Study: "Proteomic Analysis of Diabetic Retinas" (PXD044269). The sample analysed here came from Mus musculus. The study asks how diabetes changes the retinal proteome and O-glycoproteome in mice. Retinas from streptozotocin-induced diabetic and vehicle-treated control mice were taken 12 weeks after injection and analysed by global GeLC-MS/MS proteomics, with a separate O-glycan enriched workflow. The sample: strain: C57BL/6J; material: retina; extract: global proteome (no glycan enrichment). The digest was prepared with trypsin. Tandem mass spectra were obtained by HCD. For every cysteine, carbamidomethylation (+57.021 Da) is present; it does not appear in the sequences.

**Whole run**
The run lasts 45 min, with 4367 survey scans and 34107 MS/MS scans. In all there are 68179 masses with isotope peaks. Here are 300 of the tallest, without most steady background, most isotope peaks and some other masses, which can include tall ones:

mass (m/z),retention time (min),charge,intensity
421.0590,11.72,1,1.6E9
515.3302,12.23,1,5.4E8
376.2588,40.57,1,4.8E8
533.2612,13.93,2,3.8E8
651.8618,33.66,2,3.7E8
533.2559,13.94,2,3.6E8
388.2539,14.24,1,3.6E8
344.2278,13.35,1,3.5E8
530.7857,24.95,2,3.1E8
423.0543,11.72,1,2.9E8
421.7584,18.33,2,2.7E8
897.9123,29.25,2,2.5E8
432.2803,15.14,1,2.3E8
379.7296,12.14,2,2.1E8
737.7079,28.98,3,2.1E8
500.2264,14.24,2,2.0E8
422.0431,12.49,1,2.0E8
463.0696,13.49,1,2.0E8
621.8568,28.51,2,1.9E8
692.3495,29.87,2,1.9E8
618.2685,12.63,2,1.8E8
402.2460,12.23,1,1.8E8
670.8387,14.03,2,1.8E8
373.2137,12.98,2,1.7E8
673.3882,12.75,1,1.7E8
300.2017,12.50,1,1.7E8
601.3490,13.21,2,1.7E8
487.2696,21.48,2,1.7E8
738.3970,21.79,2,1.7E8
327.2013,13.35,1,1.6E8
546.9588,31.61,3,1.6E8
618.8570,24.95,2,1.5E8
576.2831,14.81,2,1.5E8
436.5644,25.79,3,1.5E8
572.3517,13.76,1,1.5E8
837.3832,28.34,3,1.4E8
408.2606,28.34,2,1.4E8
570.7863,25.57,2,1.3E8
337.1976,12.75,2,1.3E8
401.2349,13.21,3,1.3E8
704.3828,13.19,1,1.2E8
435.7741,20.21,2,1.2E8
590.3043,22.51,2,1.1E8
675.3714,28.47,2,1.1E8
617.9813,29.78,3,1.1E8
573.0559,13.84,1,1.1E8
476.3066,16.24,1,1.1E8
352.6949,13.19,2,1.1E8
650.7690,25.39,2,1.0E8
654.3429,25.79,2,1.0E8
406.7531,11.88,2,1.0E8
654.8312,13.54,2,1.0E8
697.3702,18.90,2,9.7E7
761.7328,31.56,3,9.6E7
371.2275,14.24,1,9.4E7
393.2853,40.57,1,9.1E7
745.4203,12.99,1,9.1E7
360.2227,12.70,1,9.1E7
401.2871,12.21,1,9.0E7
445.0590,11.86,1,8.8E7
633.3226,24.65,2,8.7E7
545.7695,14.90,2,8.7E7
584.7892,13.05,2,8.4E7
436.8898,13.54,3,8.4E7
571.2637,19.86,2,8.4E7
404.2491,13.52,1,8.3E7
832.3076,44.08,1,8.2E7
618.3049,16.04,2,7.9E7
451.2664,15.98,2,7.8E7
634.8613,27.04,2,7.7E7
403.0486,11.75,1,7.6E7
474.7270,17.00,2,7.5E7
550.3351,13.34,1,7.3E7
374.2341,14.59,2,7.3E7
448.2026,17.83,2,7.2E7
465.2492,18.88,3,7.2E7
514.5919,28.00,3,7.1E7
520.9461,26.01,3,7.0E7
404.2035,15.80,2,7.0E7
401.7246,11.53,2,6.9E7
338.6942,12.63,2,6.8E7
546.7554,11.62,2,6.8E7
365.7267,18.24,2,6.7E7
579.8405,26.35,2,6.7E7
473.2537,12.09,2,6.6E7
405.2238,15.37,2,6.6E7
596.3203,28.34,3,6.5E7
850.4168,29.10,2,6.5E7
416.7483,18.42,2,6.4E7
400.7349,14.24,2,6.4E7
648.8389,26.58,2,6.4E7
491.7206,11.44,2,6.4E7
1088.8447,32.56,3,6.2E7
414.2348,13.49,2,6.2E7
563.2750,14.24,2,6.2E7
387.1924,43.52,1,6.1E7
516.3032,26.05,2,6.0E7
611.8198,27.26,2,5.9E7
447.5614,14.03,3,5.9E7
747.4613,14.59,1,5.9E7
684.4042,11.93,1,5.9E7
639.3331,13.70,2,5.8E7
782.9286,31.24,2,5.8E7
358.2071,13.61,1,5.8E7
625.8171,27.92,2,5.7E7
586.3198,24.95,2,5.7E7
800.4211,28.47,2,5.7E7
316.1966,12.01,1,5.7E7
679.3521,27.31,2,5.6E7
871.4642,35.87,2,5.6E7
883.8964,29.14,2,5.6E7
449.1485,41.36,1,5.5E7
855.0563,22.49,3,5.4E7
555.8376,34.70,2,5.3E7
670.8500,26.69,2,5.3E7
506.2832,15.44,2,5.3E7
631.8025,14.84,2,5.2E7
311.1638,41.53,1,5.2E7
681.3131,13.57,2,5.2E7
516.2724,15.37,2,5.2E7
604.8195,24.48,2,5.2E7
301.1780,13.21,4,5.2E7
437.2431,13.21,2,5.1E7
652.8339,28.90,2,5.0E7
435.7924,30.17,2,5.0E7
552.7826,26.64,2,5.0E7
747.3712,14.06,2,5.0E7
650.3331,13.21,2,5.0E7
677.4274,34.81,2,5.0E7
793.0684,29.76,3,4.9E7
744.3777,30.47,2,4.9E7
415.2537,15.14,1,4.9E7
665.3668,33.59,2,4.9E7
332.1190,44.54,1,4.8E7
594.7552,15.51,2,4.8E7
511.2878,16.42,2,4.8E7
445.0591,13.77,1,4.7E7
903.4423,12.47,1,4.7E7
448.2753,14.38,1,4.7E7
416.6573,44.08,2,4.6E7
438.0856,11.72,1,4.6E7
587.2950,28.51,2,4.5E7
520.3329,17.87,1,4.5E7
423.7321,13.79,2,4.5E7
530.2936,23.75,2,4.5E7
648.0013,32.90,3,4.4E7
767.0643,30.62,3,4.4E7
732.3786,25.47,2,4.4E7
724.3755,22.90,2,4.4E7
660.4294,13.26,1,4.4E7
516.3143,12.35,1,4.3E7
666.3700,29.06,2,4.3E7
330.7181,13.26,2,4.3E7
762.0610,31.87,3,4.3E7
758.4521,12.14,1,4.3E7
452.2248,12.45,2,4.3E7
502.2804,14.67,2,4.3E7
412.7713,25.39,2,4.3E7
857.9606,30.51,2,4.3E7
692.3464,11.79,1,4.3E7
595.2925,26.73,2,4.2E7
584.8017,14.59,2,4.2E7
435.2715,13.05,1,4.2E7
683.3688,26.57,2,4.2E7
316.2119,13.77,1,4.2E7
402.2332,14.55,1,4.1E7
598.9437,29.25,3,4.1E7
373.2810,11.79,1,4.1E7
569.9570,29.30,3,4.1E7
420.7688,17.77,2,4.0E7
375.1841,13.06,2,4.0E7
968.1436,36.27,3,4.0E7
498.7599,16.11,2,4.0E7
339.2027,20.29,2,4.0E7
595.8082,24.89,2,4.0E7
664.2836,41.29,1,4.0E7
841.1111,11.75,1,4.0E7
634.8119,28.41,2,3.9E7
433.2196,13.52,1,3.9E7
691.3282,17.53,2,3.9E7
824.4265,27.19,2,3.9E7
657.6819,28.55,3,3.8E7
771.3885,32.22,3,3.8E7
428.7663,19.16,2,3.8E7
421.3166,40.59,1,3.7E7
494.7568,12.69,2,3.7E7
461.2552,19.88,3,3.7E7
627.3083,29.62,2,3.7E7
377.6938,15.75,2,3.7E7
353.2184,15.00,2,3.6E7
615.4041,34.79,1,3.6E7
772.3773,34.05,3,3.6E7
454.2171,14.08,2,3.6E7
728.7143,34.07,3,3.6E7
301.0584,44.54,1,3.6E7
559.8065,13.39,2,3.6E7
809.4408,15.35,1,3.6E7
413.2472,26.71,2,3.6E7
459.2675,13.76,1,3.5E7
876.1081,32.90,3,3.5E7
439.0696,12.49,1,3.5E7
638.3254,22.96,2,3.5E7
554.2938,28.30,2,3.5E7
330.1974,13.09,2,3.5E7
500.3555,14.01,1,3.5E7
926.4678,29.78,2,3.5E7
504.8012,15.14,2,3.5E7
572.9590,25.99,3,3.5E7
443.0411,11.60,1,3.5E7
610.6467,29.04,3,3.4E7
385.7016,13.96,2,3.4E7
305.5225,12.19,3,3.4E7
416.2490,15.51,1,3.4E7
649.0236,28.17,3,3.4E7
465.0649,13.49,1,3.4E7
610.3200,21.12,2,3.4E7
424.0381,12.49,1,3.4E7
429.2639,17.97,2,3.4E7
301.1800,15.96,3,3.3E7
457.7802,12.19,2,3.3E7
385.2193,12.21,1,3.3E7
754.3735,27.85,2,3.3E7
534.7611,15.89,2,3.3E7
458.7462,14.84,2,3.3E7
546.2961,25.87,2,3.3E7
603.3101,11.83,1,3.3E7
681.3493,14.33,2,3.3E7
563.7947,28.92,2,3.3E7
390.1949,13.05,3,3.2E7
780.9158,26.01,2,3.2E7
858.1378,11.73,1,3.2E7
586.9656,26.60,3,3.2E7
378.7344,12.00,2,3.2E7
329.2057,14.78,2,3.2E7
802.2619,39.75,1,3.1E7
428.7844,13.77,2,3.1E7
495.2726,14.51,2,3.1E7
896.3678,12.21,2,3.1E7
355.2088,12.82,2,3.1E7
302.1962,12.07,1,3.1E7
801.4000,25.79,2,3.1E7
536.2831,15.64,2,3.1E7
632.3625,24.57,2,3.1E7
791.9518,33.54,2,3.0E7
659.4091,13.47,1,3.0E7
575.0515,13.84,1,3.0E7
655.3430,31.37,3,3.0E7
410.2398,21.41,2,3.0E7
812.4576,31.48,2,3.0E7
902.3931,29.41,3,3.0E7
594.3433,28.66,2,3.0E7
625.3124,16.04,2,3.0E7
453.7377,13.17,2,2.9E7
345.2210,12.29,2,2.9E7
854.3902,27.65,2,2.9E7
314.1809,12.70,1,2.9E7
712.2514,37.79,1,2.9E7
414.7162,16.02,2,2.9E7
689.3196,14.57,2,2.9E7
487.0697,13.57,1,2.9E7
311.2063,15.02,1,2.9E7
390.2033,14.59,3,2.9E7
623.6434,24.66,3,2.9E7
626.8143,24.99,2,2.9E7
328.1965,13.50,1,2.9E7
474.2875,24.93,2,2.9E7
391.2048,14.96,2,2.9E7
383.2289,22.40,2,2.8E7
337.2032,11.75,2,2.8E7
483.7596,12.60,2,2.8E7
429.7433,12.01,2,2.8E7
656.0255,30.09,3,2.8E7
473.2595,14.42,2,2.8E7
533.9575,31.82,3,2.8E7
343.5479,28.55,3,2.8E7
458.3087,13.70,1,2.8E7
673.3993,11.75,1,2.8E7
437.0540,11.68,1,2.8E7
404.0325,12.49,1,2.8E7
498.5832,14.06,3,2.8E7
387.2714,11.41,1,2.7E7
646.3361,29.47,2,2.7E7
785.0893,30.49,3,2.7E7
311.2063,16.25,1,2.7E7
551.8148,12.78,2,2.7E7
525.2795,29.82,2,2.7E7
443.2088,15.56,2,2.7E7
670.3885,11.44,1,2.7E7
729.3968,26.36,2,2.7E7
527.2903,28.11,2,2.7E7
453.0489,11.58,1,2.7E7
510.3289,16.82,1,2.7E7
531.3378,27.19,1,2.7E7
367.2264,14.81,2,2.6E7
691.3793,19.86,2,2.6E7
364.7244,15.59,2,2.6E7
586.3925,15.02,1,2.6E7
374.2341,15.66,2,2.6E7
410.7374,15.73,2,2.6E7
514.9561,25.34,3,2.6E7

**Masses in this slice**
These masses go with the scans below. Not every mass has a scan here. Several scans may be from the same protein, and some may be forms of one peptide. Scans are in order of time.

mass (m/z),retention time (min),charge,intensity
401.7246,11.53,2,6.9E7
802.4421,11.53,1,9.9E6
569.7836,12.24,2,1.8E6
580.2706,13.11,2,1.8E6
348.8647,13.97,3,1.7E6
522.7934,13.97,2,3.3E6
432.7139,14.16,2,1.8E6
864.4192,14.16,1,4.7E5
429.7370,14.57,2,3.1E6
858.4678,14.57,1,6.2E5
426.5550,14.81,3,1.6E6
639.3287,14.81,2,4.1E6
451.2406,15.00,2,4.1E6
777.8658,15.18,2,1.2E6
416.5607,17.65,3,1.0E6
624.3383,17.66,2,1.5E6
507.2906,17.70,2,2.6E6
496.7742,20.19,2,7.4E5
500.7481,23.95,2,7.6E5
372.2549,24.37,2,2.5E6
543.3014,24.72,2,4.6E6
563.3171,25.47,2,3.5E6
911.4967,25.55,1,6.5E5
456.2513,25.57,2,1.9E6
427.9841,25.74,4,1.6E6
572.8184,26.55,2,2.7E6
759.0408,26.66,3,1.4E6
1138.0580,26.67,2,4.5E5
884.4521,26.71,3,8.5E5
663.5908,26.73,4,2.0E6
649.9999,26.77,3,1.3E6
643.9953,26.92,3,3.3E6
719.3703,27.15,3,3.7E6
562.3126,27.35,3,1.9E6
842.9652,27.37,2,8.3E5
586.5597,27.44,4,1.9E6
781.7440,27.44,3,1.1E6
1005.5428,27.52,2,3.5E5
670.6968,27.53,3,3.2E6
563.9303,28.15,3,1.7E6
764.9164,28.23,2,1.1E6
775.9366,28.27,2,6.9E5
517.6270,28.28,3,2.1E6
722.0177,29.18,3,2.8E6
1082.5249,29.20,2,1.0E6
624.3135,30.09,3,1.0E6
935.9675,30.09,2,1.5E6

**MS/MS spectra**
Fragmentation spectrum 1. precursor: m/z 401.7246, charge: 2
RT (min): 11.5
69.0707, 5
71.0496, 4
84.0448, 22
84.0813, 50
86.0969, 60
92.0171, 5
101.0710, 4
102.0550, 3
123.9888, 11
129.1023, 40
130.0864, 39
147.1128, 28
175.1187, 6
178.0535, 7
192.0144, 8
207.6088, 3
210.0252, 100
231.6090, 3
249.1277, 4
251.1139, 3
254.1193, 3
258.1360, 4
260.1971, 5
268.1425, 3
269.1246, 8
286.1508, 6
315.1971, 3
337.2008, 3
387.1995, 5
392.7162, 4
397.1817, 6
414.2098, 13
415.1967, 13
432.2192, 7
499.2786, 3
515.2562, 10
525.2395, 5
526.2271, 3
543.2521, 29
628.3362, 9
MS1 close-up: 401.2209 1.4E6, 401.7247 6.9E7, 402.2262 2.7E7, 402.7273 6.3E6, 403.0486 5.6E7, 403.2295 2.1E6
Top hit: REAGEIK (strong)
From: Ubiquitin carboxyl-terminal hydrolase 45 (Usp45, Q8K387)
Peak assignments: y1 147.11 | y2 260.20 | b2 286.15 | b4 414.21 | b4++ 207.61 | b5 543.25 | y1-H2O 129.10 | y1-NH3 130.09 | y6-H2O 628.34 | b2-H2O 268.14 | b2-NH3 269.12 | b4-NH3 397.18 | b5-H2O 525.24 | b5-NH3 526.23 | a5 515.26 | precursor-H2O++ 392.72 | immonium E-H2O 84.04 | immonium K-NH3 84.08 | immonium L/I 86.10 | immonium E 102.06

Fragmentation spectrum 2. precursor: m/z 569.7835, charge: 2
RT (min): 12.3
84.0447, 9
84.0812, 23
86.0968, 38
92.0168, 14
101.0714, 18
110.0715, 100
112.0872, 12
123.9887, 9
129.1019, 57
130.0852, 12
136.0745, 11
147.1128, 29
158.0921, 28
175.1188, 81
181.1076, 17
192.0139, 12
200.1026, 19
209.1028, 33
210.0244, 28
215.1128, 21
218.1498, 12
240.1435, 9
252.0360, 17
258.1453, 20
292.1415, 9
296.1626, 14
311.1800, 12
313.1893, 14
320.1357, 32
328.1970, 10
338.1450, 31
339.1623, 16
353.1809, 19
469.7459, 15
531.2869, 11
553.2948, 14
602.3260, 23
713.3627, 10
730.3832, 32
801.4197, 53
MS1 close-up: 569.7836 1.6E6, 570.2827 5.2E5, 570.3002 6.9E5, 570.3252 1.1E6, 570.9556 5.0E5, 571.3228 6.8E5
Top hit: EAHAQALQDR (very strong)
From: Rootletin (Crocc, Q8CJ40)
Peak assignments: y1 175.12 | y4 531.29 | y5 602.33 | y6 730.38 | y7 801.42 | y8++ 469.75 | b3 338.15 | y1-NH3 158.09 | y6-NH3 713.36 | b3-H2O 320.14 | internal AH-CO 181.11 | internal AQ 200.10 | internal AH 209.10 | internal QAL 313.19 | immonium E-H2O 84.04 | immonium L/I 86.10 | immonium Q 101.07 | immonium H 110.07 | immonium R-NH3 112.09

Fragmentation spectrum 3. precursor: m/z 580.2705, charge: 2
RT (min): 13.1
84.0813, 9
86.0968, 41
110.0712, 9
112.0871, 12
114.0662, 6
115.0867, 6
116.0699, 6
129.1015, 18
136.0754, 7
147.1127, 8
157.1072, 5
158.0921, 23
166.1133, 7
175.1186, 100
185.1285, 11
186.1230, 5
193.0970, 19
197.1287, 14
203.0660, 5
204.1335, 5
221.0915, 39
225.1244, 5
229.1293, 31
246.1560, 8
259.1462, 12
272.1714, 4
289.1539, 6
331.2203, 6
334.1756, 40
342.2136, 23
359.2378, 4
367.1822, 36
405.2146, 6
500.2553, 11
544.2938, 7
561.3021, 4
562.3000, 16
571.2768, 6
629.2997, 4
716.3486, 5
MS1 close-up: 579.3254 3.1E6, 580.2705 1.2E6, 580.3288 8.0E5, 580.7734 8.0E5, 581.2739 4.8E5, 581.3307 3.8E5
Top hit: [Gln->pyro-Glu]-QLSDSEGERR (strong)
From: Rootletin (Crocc, Q8CJ40)
Peak assignments: y1 175.12 | y2 331.22 | y6++ 367.18 | b2 225.12 | y1-H2O 157.11 | y1-NH3 158.09 | y4-NH3 500.26 | y5-NH3 629.30 | a2 197.13 | internal SD 203.07 | immonium L/I 86.10 | immonium R-NH3 112.09

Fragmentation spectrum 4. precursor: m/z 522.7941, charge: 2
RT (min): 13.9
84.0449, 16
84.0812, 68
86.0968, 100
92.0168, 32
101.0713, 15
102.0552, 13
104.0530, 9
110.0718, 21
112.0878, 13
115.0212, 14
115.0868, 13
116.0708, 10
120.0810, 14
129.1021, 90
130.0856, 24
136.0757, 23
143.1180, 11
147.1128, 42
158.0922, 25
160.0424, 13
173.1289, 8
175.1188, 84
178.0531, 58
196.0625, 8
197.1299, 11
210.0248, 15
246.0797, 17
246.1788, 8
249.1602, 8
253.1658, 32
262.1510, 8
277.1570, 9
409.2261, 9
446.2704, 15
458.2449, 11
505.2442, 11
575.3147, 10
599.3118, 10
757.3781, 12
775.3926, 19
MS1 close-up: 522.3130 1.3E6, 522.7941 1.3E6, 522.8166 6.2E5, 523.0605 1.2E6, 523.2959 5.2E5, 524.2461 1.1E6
Top hit: LRAEEASLR (very strong)
From: Rootletin (Crocc, Q8CJ40)
Peak assignments: y1 175.12 | y4 446.27 | y5 575.31 | y7 775.39 | b5 599.31 | b7 757.38 | y1-NH3 158.09 | b2-NH3 253.17 | immonium E-H2O 84.04 | immonium L/I 86.10 | immonium E 102.06 | immonium R-NH3 112.09

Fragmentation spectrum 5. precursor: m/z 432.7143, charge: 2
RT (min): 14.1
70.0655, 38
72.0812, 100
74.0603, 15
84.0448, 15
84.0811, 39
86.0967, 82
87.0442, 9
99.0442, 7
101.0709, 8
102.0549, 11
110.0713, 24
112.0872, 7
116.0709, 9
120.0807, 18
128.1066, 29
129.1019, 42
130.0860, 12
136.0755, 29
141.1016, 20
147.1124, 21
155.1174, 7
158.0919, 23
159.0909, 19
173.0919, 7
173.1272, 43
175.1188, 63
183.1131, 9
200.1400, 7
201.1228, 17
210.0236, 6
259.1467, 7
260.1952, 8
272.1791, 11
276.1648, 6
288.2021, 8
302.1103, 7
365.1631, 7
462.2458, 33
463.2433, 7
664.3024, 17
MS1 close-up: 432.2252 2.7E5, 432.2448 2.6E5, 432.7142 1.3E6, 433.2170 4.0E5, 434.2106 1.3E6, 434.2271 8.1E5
Top hit: VTSDWTR (very strong)
From: Rootletin (Crocc, Q8CJ40)
Peak assignments: y1 175.12 | y2 276.16 | y3 462.25 | y5 664.30 | b2 201.12 | y1-NH3 158.09 | b2-H2O 183.11 | a2 173.13 | immonium V 72.08 | immonium T 74.06 | immonium R-NH3 112.09 | immonium W 159.09

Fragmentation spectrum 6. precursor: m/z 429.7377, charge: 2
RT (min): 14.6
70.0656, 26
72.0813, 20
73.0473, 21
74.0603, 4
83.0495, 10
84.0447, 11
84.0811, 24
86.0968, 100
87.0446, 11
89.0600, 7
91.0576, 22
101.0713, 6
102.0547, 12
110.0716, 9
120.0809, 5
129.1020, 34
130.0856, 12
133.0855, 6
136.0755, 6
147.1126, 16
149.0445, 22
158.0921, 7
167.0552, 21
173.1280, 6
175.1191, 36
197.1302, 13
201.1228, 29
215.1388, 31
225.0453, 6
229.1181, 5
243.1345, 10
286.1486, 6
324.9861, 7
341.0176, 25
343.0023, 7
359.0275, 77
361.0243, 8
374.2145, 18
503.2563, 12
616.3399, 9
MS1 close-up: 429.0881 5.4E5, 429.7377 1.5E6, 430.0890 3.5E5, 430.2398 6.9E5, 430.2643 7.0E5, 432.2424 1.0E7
Top hit: ELLEAQR (strong)
From: Rootletin (Crocc, Q8CJ40)
Peak assignments: y1 175.12 | y3 374.21 | y4 503.26 | y5 616.34 | b2 243.13 | y1-NH3 158.09 | y2-NH3 286.15 | a1 102.05 | a2 215.14 | immonium E-H2O 84.04 | immonium L/I 86.10 | immonium Q 101.07

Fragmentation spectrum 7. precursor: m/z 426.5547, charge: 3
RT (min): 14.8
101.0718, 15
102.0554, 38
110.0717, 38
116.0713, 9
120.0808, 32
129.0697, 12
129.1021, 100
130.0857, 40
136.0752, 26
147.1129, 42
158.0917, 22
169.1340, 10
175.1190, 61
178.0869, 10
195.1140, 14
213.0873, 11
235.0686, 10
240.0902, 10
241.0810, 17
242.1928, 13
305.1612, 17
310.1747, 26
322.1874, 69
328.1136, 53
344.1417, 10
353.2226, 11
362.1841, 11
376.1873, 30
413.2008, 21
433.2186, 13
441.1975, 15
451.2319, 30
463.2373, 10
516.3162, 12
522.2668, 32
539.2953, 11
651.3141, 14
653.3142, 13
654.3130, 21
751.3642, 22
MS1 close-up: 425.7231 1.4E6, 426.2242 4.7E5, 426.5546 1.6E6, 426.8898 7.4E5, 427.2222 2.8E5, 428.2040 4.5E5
Top hit: KLQEQEAEFR (very strong)
From: Rootletin (Crocc, Q8CJ40)
Peak assignments: y1 175.12 | y2 322.19 | y3 451.23 | y4 522.27 | y5 651.31 | y1-NH3 158.09 | y2-NH3 305.16 | y3-H2O 433.22 | b3-NH3 353.22 | immonium Q 101.07 | immonium E 102.06 | immonium F 120.08

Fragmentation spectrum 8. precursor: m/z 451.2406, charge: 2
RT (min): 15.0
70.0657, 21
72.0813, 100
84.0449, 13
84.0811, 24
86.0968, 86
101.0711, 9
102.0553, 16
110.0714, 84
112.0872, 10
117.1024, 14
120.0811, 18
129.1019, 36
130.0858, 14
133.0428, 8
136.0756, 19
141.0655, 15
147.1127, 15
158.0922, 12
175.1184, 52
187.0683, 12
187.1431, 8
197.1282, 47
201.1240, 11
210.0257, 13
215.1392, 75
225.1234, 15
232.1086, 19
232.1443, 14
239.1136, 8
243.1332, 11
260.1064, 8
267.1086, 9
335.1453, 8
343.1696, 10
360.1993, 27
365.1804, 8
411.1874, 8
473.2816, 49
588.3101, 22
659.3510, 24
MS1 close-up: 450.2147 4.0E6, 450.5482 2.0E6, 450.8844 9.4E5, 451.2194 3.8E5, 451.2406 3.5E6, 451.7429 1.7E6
Top hit: ELADLQGR (very strong)
From: Rootletin (Crocc, Q8CJ40)
Peak assignments: y1 175.12 | y2 232.14 | y3 360.20 | y4 473.28 | y5 588.31 | y6 659.35 | b2 243.13 | y1-NH3 158.09 | y3-NH3 343.17 | b2-H2O 225.12 | b4-H2O 411.19 | a1 102.06 | a2 215.14 | immonium E-H2O 84.04 | immonium L/I 86.10 | immonium Q 101.07 | immonium R-NH3 112.09

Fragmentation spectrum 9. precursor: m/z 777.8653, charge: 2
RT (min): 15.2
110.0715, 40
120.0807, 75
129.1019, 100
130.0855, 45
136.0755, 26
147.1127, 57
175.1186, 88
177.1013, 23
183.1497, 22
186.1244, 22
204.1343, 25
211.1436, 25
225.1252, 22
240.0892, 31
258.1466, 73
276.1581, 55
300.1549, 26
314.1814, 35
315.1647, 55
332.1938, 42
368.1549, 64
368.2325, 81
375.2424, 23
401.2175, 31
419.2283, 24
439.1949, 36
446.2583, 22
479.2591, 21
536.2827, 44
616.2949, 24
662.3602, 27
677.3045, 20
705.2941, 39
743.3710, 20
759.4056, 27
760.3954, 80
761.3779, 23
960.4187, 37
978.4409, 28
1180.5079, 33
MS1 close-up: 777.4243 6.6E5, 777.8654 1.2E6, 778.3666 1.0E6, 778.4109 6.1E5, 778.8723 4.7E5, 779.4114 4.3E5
Top hit: [Gln->pyro-Glu]-QQQAEHATTMAVEK (very strong)
From: Rootletin (Crocc, Q8CJ40)
Peak assignments: y1 147.11 | y2 276.16 | y4 446.26 | b3 368.15 | b4 439.19 | b6 705.29 | b9 978.44 | b11 1180.51 | y1-H2O 129.10 | y1-NH3 130.09 | y2-H2O 258.15 | y7-H2O 761.38 | b9-H2O 960.42 | a6 677.30 | internal AVE 300.15 | immonium H 110.07

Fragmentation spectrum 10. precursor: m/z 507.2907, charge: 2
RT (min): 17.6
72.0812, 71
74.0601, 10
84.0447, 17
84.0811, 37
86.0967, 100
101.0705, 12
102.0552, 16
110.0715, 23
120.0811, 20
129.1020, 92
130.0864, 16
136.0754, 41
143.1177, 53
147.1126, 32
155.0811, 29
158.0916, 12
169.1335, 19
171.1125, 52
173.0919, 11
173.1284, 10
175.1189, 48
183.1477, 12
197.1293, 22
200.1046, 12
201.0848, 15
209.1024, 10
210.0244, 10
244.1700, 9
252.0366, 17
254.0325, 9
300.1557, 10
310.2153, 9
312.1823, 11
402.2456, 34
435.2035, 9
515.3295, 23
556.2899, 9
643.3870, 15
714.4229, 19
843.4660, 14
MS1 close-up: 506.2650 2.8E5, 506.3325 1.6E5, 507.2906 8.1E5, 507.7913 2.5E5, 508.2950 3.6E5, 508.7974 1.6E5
Top hit: VAEAQLGGLR (very strong)
From: Rootletin (Crocc, Q8CJ40)
Peak assignments: y1 175.12 | y4 402.25 | y5 515.33 | y6 643.39 | y7 714.42 | y8 843.47 | b2 171.11 | b3 300.16 | y1-NH3 158.09 | a2 143.12 | internal AE-CO 173.09 | internal AQ 200.10 | internal AE 201.08 | immonium V 72.08 | immonium E-H2O 84.04 | immonium L/I 86.10 | immonium Q 101.07 | immonium E 102.06

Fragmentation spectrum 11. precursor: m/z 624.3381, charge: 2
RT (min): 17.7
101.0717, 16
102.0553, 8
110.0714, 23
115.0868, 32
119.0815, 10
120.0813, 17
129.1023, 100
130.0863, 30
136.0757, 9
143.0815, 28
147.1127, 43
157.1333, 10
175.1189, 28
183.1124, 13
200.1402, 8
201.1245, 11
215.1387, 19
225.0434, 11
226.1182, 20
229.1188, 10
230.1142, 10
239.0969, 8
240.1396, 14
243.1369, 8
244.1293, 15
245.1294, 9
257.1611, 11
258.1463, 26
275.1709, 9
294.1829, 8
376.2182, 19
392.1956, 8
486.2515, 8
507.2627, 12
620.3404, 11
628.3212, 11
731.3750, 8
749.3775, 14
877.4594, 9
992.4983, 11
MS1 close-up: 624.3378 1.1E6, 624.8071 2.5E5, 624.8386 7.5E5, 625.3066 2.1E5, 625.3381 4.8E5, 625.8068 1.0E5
Top hit: AALDKELMTQK (very strong)
From: Rootletin (Crocc, Q8CJ40)
Peak assignments: y1 147.11 | y2 275.17 | y3 376.22 | y4 507.26 | y5 620.34 | y6 749.38 | y8 992.50 | b2 143.08 | b6 628.32 | y1-H2O 129.10 | y1-NH3 130.09 | y2-H2O 257.16 | y2-NH3 258.15 | y6-H2O 731.38 | a2 115.09 | internal LDKE 486.25 | immonium Q 101.07 | immonium E 102.06

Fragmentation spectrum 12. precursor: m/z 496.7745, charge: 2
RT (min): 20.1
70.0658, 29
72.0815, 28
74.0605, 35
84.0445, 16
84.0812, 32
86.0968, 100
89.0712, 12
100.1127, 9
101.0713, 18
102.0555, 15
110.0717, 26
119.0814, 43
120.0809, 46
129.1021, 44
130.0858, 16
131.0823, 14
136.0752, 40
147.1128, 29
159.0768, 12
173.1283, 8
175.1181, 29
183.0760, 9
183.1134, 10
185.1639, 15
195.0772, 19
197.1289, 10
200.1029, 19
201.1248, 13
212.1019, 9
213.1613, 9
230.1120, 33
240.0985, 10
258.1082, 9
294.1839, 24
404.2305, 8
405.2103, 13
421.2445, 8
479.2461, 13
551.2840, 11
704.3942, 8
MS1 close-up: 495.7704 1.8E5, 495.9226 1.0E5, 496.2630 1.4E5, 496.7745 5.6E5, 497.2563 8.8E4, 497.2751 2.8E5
Top hit: TQLVEQFK (very strong)
From: SLIT-ROBO Rho GTPase-activating protein 3 (Srgap3, Q812A2)
Peak assignments: y1 147.11 | y2 294.18 | y4 551.28 | b2 230.11 | y1-H2O 129.10 | y1-NH3 130.09 | y3-H2O 404.23 | y3-NH3 405.21 | b2-H2O 212.10 | a1 74.06 | internal LV-CO 185.16 | internal LV 213.16 | internal EQ-H2O 240.10 | internal EQ 258.11 | immonium V 72.08 | immonium E-H2O 84.04 | immonium K-NH3 84.08 | immonium L/I 86.10 | immonium Q 101.07 | immonium E 102.06 | immonium F 120.08

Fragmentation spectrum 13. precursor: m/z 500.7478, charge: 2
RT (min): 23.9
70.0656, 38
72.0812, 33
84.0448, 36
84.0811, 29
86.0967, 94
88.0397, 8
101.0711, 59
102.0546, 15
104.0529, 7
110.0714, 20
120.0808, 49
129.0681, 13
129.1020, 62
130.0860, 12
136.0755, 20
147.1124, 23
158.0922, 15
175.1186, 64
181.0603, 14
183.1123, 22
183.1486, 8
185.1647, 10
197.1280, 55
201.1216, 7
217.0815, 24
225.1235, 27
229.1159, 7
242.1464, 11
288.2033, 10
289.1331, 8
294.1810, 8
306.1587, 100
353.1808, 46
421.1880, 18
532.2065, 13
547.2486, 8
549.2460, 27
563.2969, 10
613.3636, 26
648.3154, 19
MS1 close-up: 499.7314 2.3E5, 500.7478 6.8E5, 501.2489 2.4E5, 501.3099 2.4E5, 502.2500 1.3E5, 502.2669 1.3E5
Top hit: [Gln->pyro-Glu]-QLQVQDMR (very strong)
From: Rootletin (Crocc, Q8CJ40)
Peak assignments: y1 175.12 | y2 306.16 | y3 421.19 | y4 549.25 | y5 648.32 | b2 225.12 | b3 353.18 | y1-NH3 158.09 | y2-NH3 289.13 | a1 84.04 | a2 197.13 | immonium V 72.08 | immonium L/I 86.10 | immonium D 88.04 | immonium Q 101.07 | immonium M 104.05

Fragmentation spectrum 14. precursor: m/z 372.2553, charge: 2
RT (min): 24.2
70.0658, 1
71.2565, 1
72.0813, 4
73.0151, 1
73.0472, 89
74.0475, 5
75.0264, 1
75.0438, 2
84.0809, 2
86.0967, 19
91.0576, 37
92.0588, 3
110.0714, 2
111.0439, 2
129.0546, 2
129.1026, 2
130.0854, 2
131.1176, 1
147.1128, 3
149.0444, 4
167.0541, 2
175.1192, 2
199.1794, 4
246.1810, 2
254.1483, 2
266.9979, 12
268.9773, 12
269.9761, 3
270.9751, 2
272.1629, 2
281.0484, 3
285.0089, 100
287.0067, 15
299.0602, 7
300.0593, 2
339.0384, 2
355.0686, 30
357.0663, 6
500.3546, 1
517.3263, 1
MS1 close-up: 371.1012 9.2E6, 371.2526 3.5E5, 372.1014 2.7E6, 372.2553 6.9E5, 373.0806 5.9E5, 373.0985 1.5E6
Top hit: unknown

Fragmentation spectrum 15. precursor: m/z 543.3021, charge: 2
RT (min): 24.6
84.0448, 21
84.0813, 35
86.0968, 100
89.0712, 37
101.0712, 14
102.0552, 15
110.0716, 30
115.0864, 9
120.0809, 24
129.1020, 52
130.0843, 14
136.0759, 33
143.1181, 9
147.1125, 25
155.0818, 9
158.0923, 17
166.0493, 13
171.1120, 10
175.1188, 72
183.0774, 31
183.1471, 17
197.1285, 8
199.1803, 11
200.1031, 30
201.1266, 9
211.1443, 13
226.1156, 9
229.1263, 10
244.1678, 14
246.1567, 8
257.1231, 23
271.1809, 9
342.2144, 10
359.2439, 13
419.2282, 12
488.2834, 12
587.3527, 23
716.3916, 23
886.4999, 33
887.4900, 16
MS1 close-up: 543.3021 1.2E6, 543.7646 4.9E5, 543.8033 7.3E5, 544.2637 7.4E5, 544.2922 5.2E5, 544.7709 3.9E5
Top hit: AQGLEVELAR (very strong)
From: Rootletin (Crocc, Q8CJ40)
Peak assignments: y1 175.12 | y2 246.16 | y3 359.24 | y4 488.28 | y5 587.35 | y6 716.39 | y8 886.50 | b2 200.10 | b3 257.12 | y1-NH3 158.09 | y3-NH3 342.21 | b2-NH3 183.08 | a3 229.13 | internal GL-CO 143.12 | internal GL 171.11 | immonium E-H2O 84.04 | immonium L/I 86.10 | immonium Q 101.07 | immonium E 102.06

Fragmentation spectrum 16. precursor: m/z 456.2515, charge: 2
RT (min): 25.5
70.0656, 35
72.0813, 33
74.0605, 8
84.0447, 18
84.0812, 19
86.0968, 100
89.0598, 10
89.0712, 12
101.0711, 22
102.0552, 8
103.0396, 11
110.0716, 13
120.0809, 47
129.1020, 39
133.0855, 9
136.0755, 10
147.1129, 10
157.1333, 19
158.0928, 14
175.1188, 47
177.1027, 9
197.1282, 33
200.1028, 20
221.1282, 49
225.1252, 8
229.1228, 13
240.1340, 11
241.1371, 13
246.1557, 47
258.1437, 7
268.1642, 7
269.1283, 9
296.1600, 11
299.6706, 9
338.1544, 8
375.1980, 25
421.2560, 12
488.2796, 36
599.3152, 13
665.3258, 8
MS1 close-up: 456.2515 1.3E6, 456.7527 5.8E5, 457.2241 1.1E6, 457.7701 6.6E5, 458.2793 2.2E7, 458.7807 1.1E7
Top hit: [Gln->pyro-Glu]-QLAQLEAR (very strong)
From: Rootletin (Crocc, Q8CJ40)
Peak assignments: y1 175.12 | y2 246.16 | y3 375.20 | y4 488.28 | b2 225.13 | b3 296.16 | y1-NH3 158.09 | y5-NH3 599.32 | y5-H2O++ 299.67 | a1 84.04 | a2 197.13 | a3 268.16 | internal AQ 200.10 | immonium L/I 86.10 | immonium Q 101.07 | immonium E 102.06

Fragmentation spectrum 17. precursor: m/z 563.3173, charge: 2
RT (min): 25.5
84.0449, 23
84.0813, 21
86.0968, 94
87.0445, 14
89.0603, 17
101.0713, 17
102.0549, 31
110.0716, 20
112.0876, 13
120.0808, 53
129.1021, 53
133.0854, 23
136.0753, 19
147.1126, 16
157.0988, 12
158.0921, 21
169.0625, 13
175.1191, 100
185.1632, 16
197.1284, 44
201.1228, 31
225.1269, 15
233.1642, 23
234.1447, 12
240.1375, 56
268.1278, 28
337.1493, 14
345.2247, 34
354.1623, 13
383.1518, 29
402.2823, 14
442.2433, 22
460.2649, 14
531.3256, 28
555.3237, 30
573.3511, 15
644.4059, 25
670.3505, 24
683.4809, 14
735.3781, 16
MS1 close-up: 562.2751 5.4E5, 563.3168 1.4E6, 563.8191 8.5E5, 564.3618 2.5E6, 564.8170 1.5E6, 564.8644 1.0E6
Top hit: [Gln->pyro-Glu]-QLEQLEVKR (very strong)
From: Rootletin (Crocc, Q8CJ40)
Peak assignments: y1 175.12 | y3 402.28 | y4 531.33 | y5 644.41 | b2 225.13 | b3 354.16 | y1-NH3 158.09 | a1 84.04 | a2 197.13 | immonium K-NH3 84.08 | immonium L/I 86.10 | immonium Q 101.07 | immonium E 102.05 | immonium R-NH3 112.09

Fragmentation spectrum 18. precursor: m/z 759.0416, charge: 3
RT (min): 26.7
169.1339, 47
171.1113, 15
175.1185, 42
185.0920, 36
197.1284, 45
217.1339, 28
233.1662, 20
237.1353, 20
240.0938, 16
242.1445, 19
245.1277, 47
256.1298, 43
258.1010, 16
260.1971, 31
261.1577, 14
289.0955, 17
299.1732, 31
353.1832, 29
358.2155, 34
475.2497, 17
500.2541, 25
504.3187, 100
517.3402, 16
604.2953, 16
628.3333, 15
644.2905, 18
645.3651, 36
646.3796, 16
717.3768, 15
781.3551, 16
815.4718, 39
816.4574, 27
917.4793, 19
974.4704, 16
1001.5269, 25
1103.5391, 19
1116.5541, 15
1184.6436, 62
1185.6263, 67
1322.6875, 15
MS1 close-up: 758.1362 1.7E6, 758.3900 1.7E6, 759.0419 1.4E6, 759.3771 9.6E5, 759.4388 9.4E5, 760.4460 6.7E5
Top hit: LQEQTTLDTEDGEGLQQTLR (strong)
From: Rootletin (Crocc, Q8CJ40)
Peak assignments: y1 175.12 | y5 645.37 | y7 815.47 | y9 1001.53 | y10 1116.55 | y5-NH3 628.33 | b3-H2O 353.18

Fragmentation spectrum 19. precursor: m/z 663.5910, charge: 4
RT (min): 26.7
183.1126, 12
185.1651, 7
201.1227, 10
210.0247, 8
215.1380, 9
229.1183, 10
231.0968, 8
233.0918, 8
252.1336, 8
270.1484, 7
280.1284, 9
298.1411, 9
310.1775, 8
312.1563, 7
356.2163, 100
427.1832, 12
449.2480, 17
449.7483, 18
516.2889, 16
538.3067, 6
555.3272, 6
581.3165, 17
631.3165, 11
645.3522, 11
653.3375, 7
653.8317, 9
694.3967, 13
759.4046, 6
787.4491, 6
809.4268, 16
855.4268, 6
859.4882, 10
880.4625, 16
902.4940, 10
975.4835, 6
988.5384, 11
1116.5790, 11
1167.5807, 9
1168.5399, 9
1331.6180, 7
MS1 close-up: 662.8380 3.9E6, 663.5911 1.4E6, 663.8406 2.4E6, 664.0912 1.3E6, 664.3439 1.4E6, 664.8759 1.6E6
Top hit: VTELALSVEHLQNQNSEKDQVNR (strong)
From: Rootletin (Crocc, Q8CJ40)
Peak assignments: y4 516.29 | y5 631.32 | y6 759.40 | y8 975.48 | y11 1331.62 | y14++ 855.43 | b2 201.12 | b2-H2O 183.11 | b3-H2O 312.16

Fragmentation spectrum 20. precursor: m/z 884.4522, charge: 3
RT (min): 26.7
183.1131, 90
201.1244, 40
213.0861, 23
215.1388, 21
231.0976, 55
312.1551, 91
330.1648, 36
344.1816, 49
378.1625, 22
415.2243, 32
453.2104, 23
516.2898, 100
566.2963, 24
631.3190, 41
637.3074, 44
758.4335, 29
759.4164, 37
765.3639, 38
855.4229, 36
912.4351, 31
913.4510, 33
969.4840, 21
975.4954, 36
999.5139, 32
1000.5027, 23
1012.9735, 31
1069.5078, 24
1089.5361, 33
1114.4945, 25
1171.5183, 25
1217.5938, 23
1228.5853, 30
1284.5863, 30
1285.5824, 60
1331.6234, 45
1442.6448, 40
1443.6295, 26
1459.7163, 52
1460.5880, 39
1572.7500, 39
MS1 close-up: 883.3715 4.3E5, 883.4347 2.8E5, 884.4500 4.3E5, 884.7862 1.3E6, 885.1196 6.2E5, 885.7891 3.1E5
The same neutral mass as scan 19, in a different charge state and at about the same time. Recurring here: that scan's b2, y4, y5, y6, y8, y11 and y14++.
Top hit: VTELALSVEHLQNQNSEKDQVNR (very strong)
From: Rootletin (Crocc, Q8CJ40)
Peak assignments: y4 516.29 | y5 631.32 | y6 759.42 | y8 975.50 | y9 1089.54 | y10 1217.59 | y11 1331.62 | y12 1459.72 | y13 1572.75 | y14++ 855.42 | y16++ 969.48 | y17++ 1012.97 | b2 201.12 | b3 330.16 | y12-NH3 1442.64 | b2-H2O 183.11 | b3-H2O 312.16 | internal TE-H2O 213.09 | internal TE 231.10 | internal TEL 344.18 | internal SVEH 453.21

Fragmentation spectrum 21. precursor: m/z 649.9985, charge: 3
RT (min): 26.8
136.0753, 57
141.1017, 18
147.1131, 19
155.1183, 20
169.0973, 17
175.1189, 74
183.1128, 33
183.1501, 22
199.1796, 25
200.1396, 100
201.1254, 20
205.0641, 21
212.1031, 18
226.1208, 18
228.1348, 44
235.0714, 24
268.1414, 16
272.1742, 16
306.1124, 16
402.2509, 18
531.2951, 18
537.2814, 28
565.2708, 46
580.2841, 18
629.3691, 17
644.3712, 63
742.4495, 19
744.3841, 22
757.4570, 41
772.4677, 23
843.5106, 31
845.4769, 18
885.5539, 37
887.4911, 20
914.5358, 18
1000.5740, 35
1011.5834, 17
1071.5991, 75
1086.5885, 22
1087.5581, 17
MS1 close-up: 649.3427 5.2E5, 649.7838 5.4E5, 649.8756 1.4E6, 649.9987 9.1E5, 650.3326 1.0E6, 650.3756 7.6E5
Top hit: M[Oxidation]SALNESLAQDKLELNR (very strong)
From: Rootletin (Crocc, Q8CJ40)
Peak assignments: y1 175.12 | y3 402.25 | y4 531.30 | y5 644.37 | y6 772.47 | y7 887.49 | y9 1086.59 | b2 235.07 | b3 306.11

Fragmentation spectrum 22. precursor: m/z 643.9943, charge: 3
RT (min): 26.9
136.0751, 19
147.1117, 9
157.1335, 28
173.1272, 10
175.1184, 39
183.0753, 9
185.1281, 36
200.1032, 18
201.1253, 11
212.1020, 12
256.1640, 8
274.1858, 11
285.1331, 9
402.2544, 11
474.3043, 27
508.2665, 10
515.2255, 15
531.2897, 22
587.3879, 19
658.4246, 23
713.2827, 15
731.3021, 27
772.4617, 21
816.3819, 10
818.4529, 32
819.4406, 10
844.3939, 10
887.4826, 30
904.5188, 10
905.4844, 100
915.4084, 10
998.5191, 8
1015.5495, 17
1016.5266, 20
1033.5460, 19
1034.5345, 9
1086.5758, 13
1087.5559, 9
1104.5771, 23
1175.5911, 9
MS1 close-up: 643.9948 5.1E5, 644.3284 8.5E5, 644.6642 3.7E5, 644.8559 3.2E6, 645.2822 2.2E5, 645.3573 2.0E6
Top hit: M[Oxidation]S[Dehydrated]ALNESLAQDKLELNR (very weak); M[Oxidation]SALNE[Dehydrated]SLAQDKLELNR (very weak); M[Oxidation]SALNES[Dehydrated]LAQDKLELNR (very weak)
From: Rootletin (Crocc, Q8CJ40)
Peak assignments under the best match: y1 175.12 | y4 531.29 | y6 772.46 | y7 887.48 | y8 1015.55 | y9 1086.58 | b5 515.23 | b7 731.30 | b8 844.39 | b9 915.41 | y8-NH3 998.52 | b7-H2O 713.28

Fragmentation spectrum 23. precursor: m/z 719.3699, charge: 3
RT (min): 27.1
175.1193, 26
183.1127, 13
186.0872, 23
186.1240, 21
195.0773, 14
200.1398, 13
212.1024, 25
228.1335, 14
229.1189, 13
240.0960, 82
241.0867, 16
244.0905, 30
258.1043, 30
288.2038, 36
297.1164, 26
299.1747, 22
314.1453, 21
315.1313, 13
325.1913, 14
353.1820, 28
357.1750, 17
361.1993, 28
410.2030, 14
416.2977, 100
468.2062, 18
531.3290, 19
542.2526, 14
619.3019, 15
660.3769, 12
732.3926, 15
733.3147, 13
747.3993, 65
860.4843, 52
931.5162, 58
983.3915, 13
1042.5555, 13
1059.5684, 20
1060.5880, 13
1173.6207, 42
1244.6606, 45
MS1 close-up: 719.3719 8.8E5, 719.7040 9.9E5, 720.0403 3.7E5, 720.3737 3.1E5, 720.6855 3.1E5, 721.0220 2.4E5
Top hit: EQLDQANLANQALSEDIRK (very strong)
From: Rootletin (Crocc, Q8CJ40)
Peak assignments: y3 416.30 | y4 531.33 | y5 660.38 | y6 747.40 | y7 860.48 | y8 931.52 | y9 1059.57 | y10 1173.62 | y11 1244.66 | b2 258.10 | y3-NH3++ 200.14 | y9-NH3 1042.56 | b2-H2O 240.10 | b2-NH3 241.09 | b3-H2O 353.18 | b4-H2O 468.21 | internal AN 186.09 | internal NL 228.13 | internal LD 229.12 | internal DQ 244.09 | internal QAN 314.15 | internal DQA 315.13 | internal QLD 357.18

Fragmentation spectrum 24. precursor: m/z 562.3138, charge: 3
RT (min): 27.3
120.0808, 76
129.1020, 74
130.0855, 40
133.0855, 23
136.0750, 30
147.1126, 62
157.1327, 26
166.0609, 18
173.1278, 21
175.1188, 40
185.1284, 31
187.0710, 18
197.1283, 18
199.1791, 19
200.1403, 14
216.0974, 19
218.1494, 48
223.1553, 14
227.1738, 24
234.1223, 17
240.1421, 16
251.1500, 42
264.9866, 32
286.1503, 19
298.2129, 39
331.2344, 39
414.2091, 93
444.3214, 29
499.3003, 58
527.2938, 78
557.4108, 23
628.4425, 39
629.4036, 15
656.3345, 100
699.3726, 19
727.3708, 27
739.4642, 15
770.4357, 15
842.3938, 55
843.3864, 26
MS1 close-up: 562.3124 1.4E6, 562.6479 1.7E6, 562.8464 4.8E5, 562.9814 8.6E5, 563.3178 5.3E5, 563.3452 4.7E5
Top hit: REQLEADSQALLLAK (very strong)
From: Rootletin (Crocc, Q8CJ40)
Peak assignments: y1 147.11 | y2 218.15 | y3 331.23 | y4 444.32 | y6 628.44 | b2 286.15 | b3 414.21 | b4 527.29 | b5 656.33 | b6 727.37 | b7 842.39 | y1-H2O 129.10 | y1-NH3 130.09 | y2-H2O 200.14 | y7-NH3 739.46 | a4 499.30 | a6 699.37 | internal AL-CO 157.13 | internal AL 185.13 | internal AD 187.07 | internal LL-CO 199.18 | internal SQ 216.10 | internal LL 227.17 | internal ALL 298.21

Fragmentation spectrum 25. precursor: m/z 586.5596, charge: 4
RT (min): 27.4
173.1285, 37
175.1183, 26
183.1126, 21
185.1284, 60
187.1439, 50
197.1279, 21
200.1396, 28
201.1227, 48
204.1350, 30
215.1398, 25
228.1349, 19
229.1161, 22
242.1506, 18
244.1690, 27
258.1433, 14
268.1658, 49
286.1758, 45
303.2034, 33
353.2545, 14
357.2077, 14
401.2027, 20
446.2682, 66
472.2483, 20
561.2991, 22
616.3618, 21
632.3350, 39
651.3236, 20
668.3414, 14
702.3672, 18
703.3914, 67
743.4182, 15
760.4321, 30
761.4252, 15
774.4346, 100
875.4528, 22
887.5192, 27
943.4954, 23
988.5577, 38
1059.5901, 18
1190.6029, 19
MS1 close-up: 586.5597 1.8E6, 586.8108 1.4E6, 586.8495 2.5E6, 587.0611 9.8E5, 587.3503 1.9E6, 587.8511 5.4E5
Top hit: EKDLAQLQVQSDLDKADLSAR (strong)
From: Rootletin (Crocc, Q8CJ40)
Peak assignments: y1 175.12 | y4 446.27 | y5 561.30 | y6 632.34 | y7 760.43 | y8 875.45 | y9 988.56 | y11 1190.60 | b2 258.14 | y7-NH3 743.42 | y12-NH3++ 651.32

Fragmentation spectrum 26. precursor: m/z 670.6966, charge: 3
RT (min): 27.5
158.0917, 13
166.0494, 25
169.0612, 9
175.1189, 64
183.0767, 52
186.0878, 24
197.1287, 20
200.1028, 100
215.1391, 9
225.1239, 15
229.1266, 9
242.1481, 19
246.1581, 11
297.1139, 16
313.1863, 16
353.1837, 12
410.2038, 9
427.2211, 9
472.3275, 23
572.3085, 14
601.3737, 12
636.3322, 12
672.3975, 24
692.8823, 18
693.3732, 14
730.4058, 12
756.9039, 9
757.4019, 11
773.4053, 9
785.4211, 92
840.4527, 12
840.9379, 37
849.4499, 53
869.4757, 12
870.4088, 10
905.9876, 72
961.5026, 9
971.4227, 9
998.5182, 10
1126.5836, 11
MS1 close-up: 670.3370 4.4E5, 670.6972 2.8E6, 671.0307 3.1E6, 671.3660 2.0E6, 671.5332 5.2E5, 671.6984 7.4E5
Top hit: AQLQGQLQQEREELLAR (very strong)
From: Rootletin (Crocc, Q8CJ40)
Peak assignments: y1 175.12 | y2 246.16 | y4 472.33 | y5 601.37 | y6 730.41 | y9++ 572.31 | y10++ 636.33 | y11++ 692.88 | y12++ 756.90 | y13++ 785.42 | y14++ 849.45 | y15++ 905.99 | b2 200.10 | b3 313.19 | y1-NH3 158.09 | y2-NH3 229.13 | y7-NH3 869.48 | y8-NH3 998.52 | y9-NH3 1126.58 | y14-H2O++ 840.45 | y14-NH3++ 840.94 | y16-NH3++ 961.50 | b2-NH3 183.08 | internal QG 186.09 | internal QL 242.15 | y12++ isotope 757.40

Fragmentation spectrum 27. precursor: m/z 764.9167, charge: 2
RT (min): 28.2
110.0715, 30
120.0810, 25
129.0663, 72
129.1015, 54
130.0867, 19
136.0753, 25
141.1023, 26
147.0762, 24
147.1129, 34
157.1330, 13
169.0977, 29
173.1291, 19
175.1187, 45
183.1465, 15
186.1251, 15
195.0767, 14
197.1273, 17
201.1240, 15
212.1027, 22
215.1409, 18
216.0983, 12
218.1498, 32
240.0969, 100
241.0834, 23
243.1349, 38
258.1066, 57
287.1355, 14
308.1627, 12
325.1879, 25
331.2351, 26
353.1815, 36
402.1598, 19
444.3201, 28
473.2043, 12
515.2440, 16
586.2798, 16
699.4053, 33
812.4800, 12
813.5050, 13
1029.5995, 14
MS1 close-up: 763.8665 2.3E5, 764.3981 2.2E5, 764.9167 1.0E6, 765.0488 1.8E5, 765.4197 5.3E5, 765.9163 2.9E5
Relative to scan 24, the neutral mass is about 156.10 Da lighter. The peaks in common include scan 24's y1, y2, y3 and y4. Shifted by that mass: scan 24's b3 to 258.11 (b2 here).
Top hit: EQLEADSQALLLAK (strong)
From: Rootletin (Crocc, Q8CJ40)
Peak assignments: y1 147.11 | y2 218.15 | y3 331.24 | y4 444.32 | y10 1029.60 | b2 258.11 | y1-H2O 129.10 | y1-NH3 130.09 | y2-NH3 201.12 | b2-H2O 240.10 | b2-NH3 241.08 | b3-H2O 353.18 | internal SQA 287.14 | internal ADSQ 402.16

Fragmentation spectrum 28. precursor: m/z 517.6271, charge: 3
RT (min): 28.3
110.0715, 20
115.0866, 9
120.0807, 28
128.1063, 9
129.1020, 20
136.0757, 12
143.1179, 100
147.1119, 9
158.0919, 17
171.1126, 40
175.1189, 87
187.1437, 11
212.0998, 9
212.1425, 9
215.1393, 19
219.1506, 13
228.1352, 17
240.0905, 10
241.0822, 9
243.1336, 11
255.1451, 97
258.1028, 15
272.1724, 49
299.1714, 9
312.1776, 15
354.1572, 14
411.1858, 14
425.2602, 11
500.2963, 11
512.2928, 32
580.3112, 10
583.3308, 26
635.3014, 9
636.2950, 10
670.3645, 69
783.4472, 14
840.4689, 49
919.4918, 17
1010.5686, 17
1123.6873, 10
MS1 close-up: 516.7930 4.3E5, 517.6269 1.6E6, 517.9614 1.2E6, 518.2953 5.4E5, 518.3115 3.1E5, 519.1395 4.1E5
Top hit: AVQELGLGLSASLHR (very strong)
From: Rootletin (Crocc, Q8CJ40)
Peak assignments: y1 175.12 | y2 312.18 | y3 425.26 | y4 512.29 | y5 583.33 | y6 670.36 | y7 783.45 | y8 840.47 | y10 1010.57 | b2 171.11 | b3 299.17 | y1-NH3 158.09 | b4-NH3 411.19 | b6-H2O 580.31 | a2 143.12 | internal EL-CO 215.14 | internal VQ 228.14 | internal EL 243.13 | immonium H 110.07

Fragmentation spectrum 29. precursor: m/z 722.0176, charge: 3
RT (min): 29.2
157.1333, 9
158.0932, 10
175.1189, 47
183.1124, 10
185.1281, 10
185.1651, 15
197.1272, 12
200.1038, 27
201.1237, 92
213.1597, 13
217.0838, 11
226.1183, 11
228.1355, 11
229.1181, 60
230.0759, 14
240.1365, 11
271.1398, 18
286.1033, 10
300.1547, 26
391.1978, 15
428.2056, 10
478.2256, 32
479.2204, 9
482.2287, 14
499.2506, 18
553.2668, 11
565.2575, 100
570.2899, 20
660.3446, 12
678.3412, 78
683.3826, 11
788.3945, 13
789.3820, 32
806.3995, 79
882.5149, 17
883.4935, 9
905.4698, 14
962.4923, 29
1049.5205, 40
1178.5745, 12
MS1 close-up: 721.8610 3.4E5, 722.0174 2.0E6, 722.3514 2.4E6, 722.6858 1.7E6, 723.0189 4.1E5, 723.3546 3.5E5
Top hit: DLAQAALSDTESGVQLSSSER (very strong)
From: Rootletin (Crocc, Q8CJ40)
Peak assignments: y1 175.12 | y3 391.20 | y4 478.23 | y5 565.26 | y6 678.34 | y7 806.40 | y8 905.47 | y9 962.49 | y10 1049.52 | y11 1178.57 | b2 229.12 | b3 300.15 | b5 499.25 | b6 570.29 | y1-NH3 158.09 | y7-H2O 788.39 | b5-NH3 482.23 | b6-NH3 553.27 | a2 201.12 | internal LA-CO 157.13 | internal LA 185.13 | internal AQ 200.10 | internal DT 217.08 | internal VQ 228.14 | internal AQA 271.14

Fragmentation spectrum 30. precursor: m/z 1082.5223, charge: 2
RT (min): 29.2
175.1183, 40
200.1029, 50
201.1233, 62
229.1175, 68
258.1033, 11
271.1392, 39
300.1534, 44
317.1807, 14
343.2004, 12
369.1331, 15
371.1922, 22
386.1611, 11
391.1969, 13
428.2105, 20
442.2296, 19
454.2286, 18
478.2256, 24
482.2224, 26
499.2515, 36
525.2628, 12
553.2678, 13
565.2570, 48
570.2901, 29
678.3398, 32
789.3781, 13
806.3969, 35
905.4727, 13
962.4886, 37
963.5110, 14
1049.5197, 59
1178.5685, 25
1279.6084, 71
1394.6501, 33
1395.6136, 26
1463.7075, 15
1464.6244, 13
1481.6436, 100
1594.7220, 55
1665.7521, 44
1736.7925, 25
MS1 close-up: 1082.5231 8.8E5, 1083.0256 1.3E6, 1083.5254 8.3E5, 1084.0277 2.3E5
Same neutral mass as scan 29, in a different charge state and at about the same time. Recurring here: that scan's y4, y5, y6, y7, y8, y9, y10 and y11.
Top hit: DLAQAALSDTESGVQLSSSER (very strong)
From: Rootletin (Crocc, Q8CJ40)
Peak assignments: y1 175.12 | y3 391.20 | y4 478.23 | y5 565.26 | y6 678.34 | y7 806.40 | y8 905.47 | y9 962.49 | y10 1049.52 | y10++ 525.26 | y11 1178.57 | y12 1279.61 | y13 1394.65 | b2 229.12 | b3 300.15 | b4 428.21 | b5 499.25 | b6 570.29 | y7-NH3 789.38 | y14-NH3 1464.62 | b5-NH3 482.22 | b6-NH3 553.27 | a2 201.12 | internal AQ 200.10 | internal AQA 271.14

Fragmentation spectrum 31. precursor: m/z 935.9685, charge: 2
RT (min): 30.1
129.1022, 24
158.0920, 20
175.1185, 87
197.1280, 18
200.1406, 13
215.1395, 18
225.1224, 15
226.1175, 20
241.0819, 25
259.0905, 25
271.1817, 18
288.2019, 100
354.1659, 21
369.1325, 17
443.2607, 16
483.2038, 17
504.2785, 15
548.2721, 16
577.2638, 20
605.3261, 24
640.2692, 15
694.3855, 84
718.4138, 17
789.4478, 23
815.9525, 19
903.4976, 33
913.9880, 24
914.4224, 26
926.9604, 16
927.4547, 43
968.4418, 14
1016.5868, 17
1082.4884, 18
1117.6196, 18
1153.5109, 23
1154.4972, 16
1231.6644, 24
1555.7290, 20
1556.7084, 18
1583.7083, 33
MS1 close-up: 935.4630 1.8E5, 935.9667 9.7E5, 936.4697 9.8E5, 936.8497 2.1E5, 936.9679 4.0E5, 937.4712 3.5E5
Top hit: [Gln->pyro-Glu]-QEQDRNTLNALTSELR (very strong)
From: Rootletin (Crocc, Q8CJ40)
Peak assignments: y1 175.12 | y2 288.20 | y4 504.28 | y5 605.33 | y6 718.41 | y7 789.45 | y8 903.50 | y10 1117.62 | y11 1231.66 | y12++ 694.39 | b2 241.08 | b5 640.27 | b8 968.44 | b9 1082.49 | b10 1153.51 | b10++ 577.26 | y1-NH3 158.09 | precursor-H2O++ 926.96 | precursor-NH3++ 927.45 | internal TL-H2O 197.13 | internal TL 215.14

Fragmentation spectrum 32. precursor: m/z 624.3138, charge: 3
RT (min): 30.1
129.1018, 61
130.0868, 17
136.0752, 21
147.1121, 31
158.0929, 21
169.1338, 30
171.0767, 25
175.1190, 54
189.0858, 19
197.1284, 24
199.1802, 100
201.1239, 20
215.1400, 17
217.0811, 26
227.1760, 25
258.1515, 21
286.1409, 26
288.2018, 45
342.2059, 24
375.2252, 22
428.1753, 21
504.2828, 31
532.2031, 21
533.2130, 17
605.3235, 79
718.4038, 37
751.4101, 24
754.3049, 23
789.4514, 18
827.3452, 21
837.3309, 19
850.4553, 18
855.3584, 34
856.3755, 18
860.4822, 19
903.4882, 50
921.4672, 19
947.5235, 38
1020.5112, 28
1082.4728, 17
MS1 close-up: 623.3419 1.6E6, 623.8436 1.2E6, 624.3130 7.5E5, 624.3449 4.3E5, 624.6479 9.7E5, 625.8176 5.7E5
Same neutral mass as scan 31, in a different charge state and at about the same time. Shared peaks include that scan's b9, y1, y2, y4, y5, y6, y7 and y8.
Top hit: [Gln->pyro-Glu]-QEQDRNTLNALTSELR (very strong)
From: Rootletin (Crocc, Q8CJ40)
Peak assignments: y1 175.12 | y2 288.20 | y4 504.28 | y5 605.32 | y6 718.40 | y7 789.45 | y8 903.49 | b6 754.30 | b7 855.36 | b7++ 428.18 | b9 1082.47 | y1-NH3 158.09

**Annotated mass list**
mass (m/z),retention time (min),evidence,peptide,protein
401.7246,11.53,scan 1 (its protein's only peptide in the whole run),REAGEIK,Usp45 (rests on one peptide)
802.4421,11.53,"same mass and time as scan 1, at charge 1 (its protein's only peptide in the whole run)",REAGEIK,Usp45 (rests on one peptide)
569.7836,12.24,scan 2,EAHAQALQDR,Crocc
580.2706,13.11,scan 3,[Gln->pyro-Glu]-QLSDSEGERR,Crocc
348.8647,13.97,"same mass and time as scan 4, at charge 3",LRAEEASLR,Crocc
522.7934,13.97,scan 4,LRAEEASLR,Crocc
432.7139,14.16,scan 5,VTSDWTR,Crocc
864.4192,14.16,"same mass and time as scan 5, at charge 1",VTSDWTR,Crocc
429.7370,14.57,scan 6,ELLEAQR,Crocc
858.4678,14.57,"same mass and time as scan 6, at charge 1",ELLEAQR,Crocc
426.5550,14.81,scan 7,KLQEQEAEFR,Crocc
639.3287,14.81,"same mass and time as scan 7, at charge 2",KLQEQEAEFR,Crocc
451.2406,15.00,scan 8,ELADLQGR,Crocc
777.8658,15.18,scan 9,[Gln->pyro-Glu]-QQQAEHATTMAVEK,Crocc
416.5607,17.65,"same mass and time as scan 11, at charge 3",AALDKELMTQK,Crocc
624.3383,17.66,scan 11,AALDKELMTQK,Crocc
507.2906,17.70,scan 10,VAEAQLGGLR,Crocc
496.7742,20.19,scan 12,TQLVEQFK,Srgap3
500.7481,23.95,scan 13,[Gln->pyro-Glu]-QLQVQDMR,Crocc
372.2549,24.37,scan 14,unlabelled,-
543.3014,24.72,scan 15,AQGLEVELAR,Crocc
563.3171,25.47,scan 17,[Gln->pyro-Glu]-QLEQLEVKR,Crocc
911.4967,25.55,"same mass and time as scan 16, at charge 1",[Gln->pyro-Glu]-QLAQLEAR,Crocc
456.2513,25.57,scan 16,[Gln->pyro-Glu]-QLAQLEAR,Crocc
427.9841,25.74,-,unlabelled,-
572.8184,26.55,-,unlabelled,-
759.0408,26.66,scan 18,LQEQTTLDTEDGEGLQQTLR,Crocc
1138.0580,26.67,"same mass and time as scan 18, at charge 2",LQEQTTLDTEDGEGLQQTLR,Crocc
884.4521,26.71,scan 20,VTELALSVEHLQNQNSEKDQVNR,Crocc
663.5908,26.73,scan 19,VTELALSVEHLQNQNSEKDQVNR,Crocc
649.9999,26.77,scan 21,M[Oxidation]SALNESLAQDKLELNR,Crocc
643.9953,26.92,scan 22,M[Oxidation]S[Dehydrated]ALNESLAQDKLELNR (site uncertain),Crocc
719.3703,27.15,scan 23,EQLDQANLANQALSEDIRK,Crocc
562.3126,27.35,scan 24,REQLEADSQALLLAK,Crocc
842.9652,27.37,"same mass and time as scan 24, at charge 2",REQLEADSQALLLAK,Crocc
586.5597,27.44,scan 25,EKDLAQLQVQSDLDKADLSAR,Crocc
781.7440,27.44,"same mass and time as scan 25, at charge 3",EKDLAQLQVQSDLDKADLSAR,Crocc
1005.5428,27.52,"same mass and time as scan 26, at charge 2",AQLQGQLQQEREELLAR,Crocc
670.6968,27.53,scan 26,AQLQGQLQQEREELLAR,Crocc
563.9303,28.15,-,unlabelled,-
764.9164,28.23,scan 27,EQLEADSQALLLAK,Crocc
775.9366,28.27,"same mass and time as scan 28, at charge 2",AVQELGLGLSASLHR,Crocc
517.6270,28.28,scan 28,AVQELGLGLSASLHR,Crocc
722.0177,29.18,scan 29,DLAQAALSDTESGVQLSSSER,Crocc
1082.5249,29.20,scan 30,DLAQAALSDTESGVQLSSSER,Crocc
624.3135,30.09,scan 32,[Gln->pyro-Glu]-QEQDRNTLNALTSELR,Crocc
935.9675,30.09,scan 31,[Gln->pyro-Glu]-QEQDRNTLNALTSELR,Crocc

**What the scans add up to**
- Scans 2, 3, 4, 5, 6, 7, 8, 9, 10, 11, 13, 15, 16, 17, 18, 19, 20, 21, 22, 23, 24, 25, 26, 27, 28, 29, 30, 31 and 32: 25 peptides of Rootletin (Crocc, Q8CJ40). These scans cover residues 243-268, 336-350, 380-423, 437-477, 533-540, 556-565, 668-676, 728-736, 742-758, 774-787, 920-942, 963-973, 1015-1031, 1104-1119, 1177-1183, 1303-1310, 1352-1361, 1413-1422, 1429-1438 and 1669-1678 of its 2009 residues.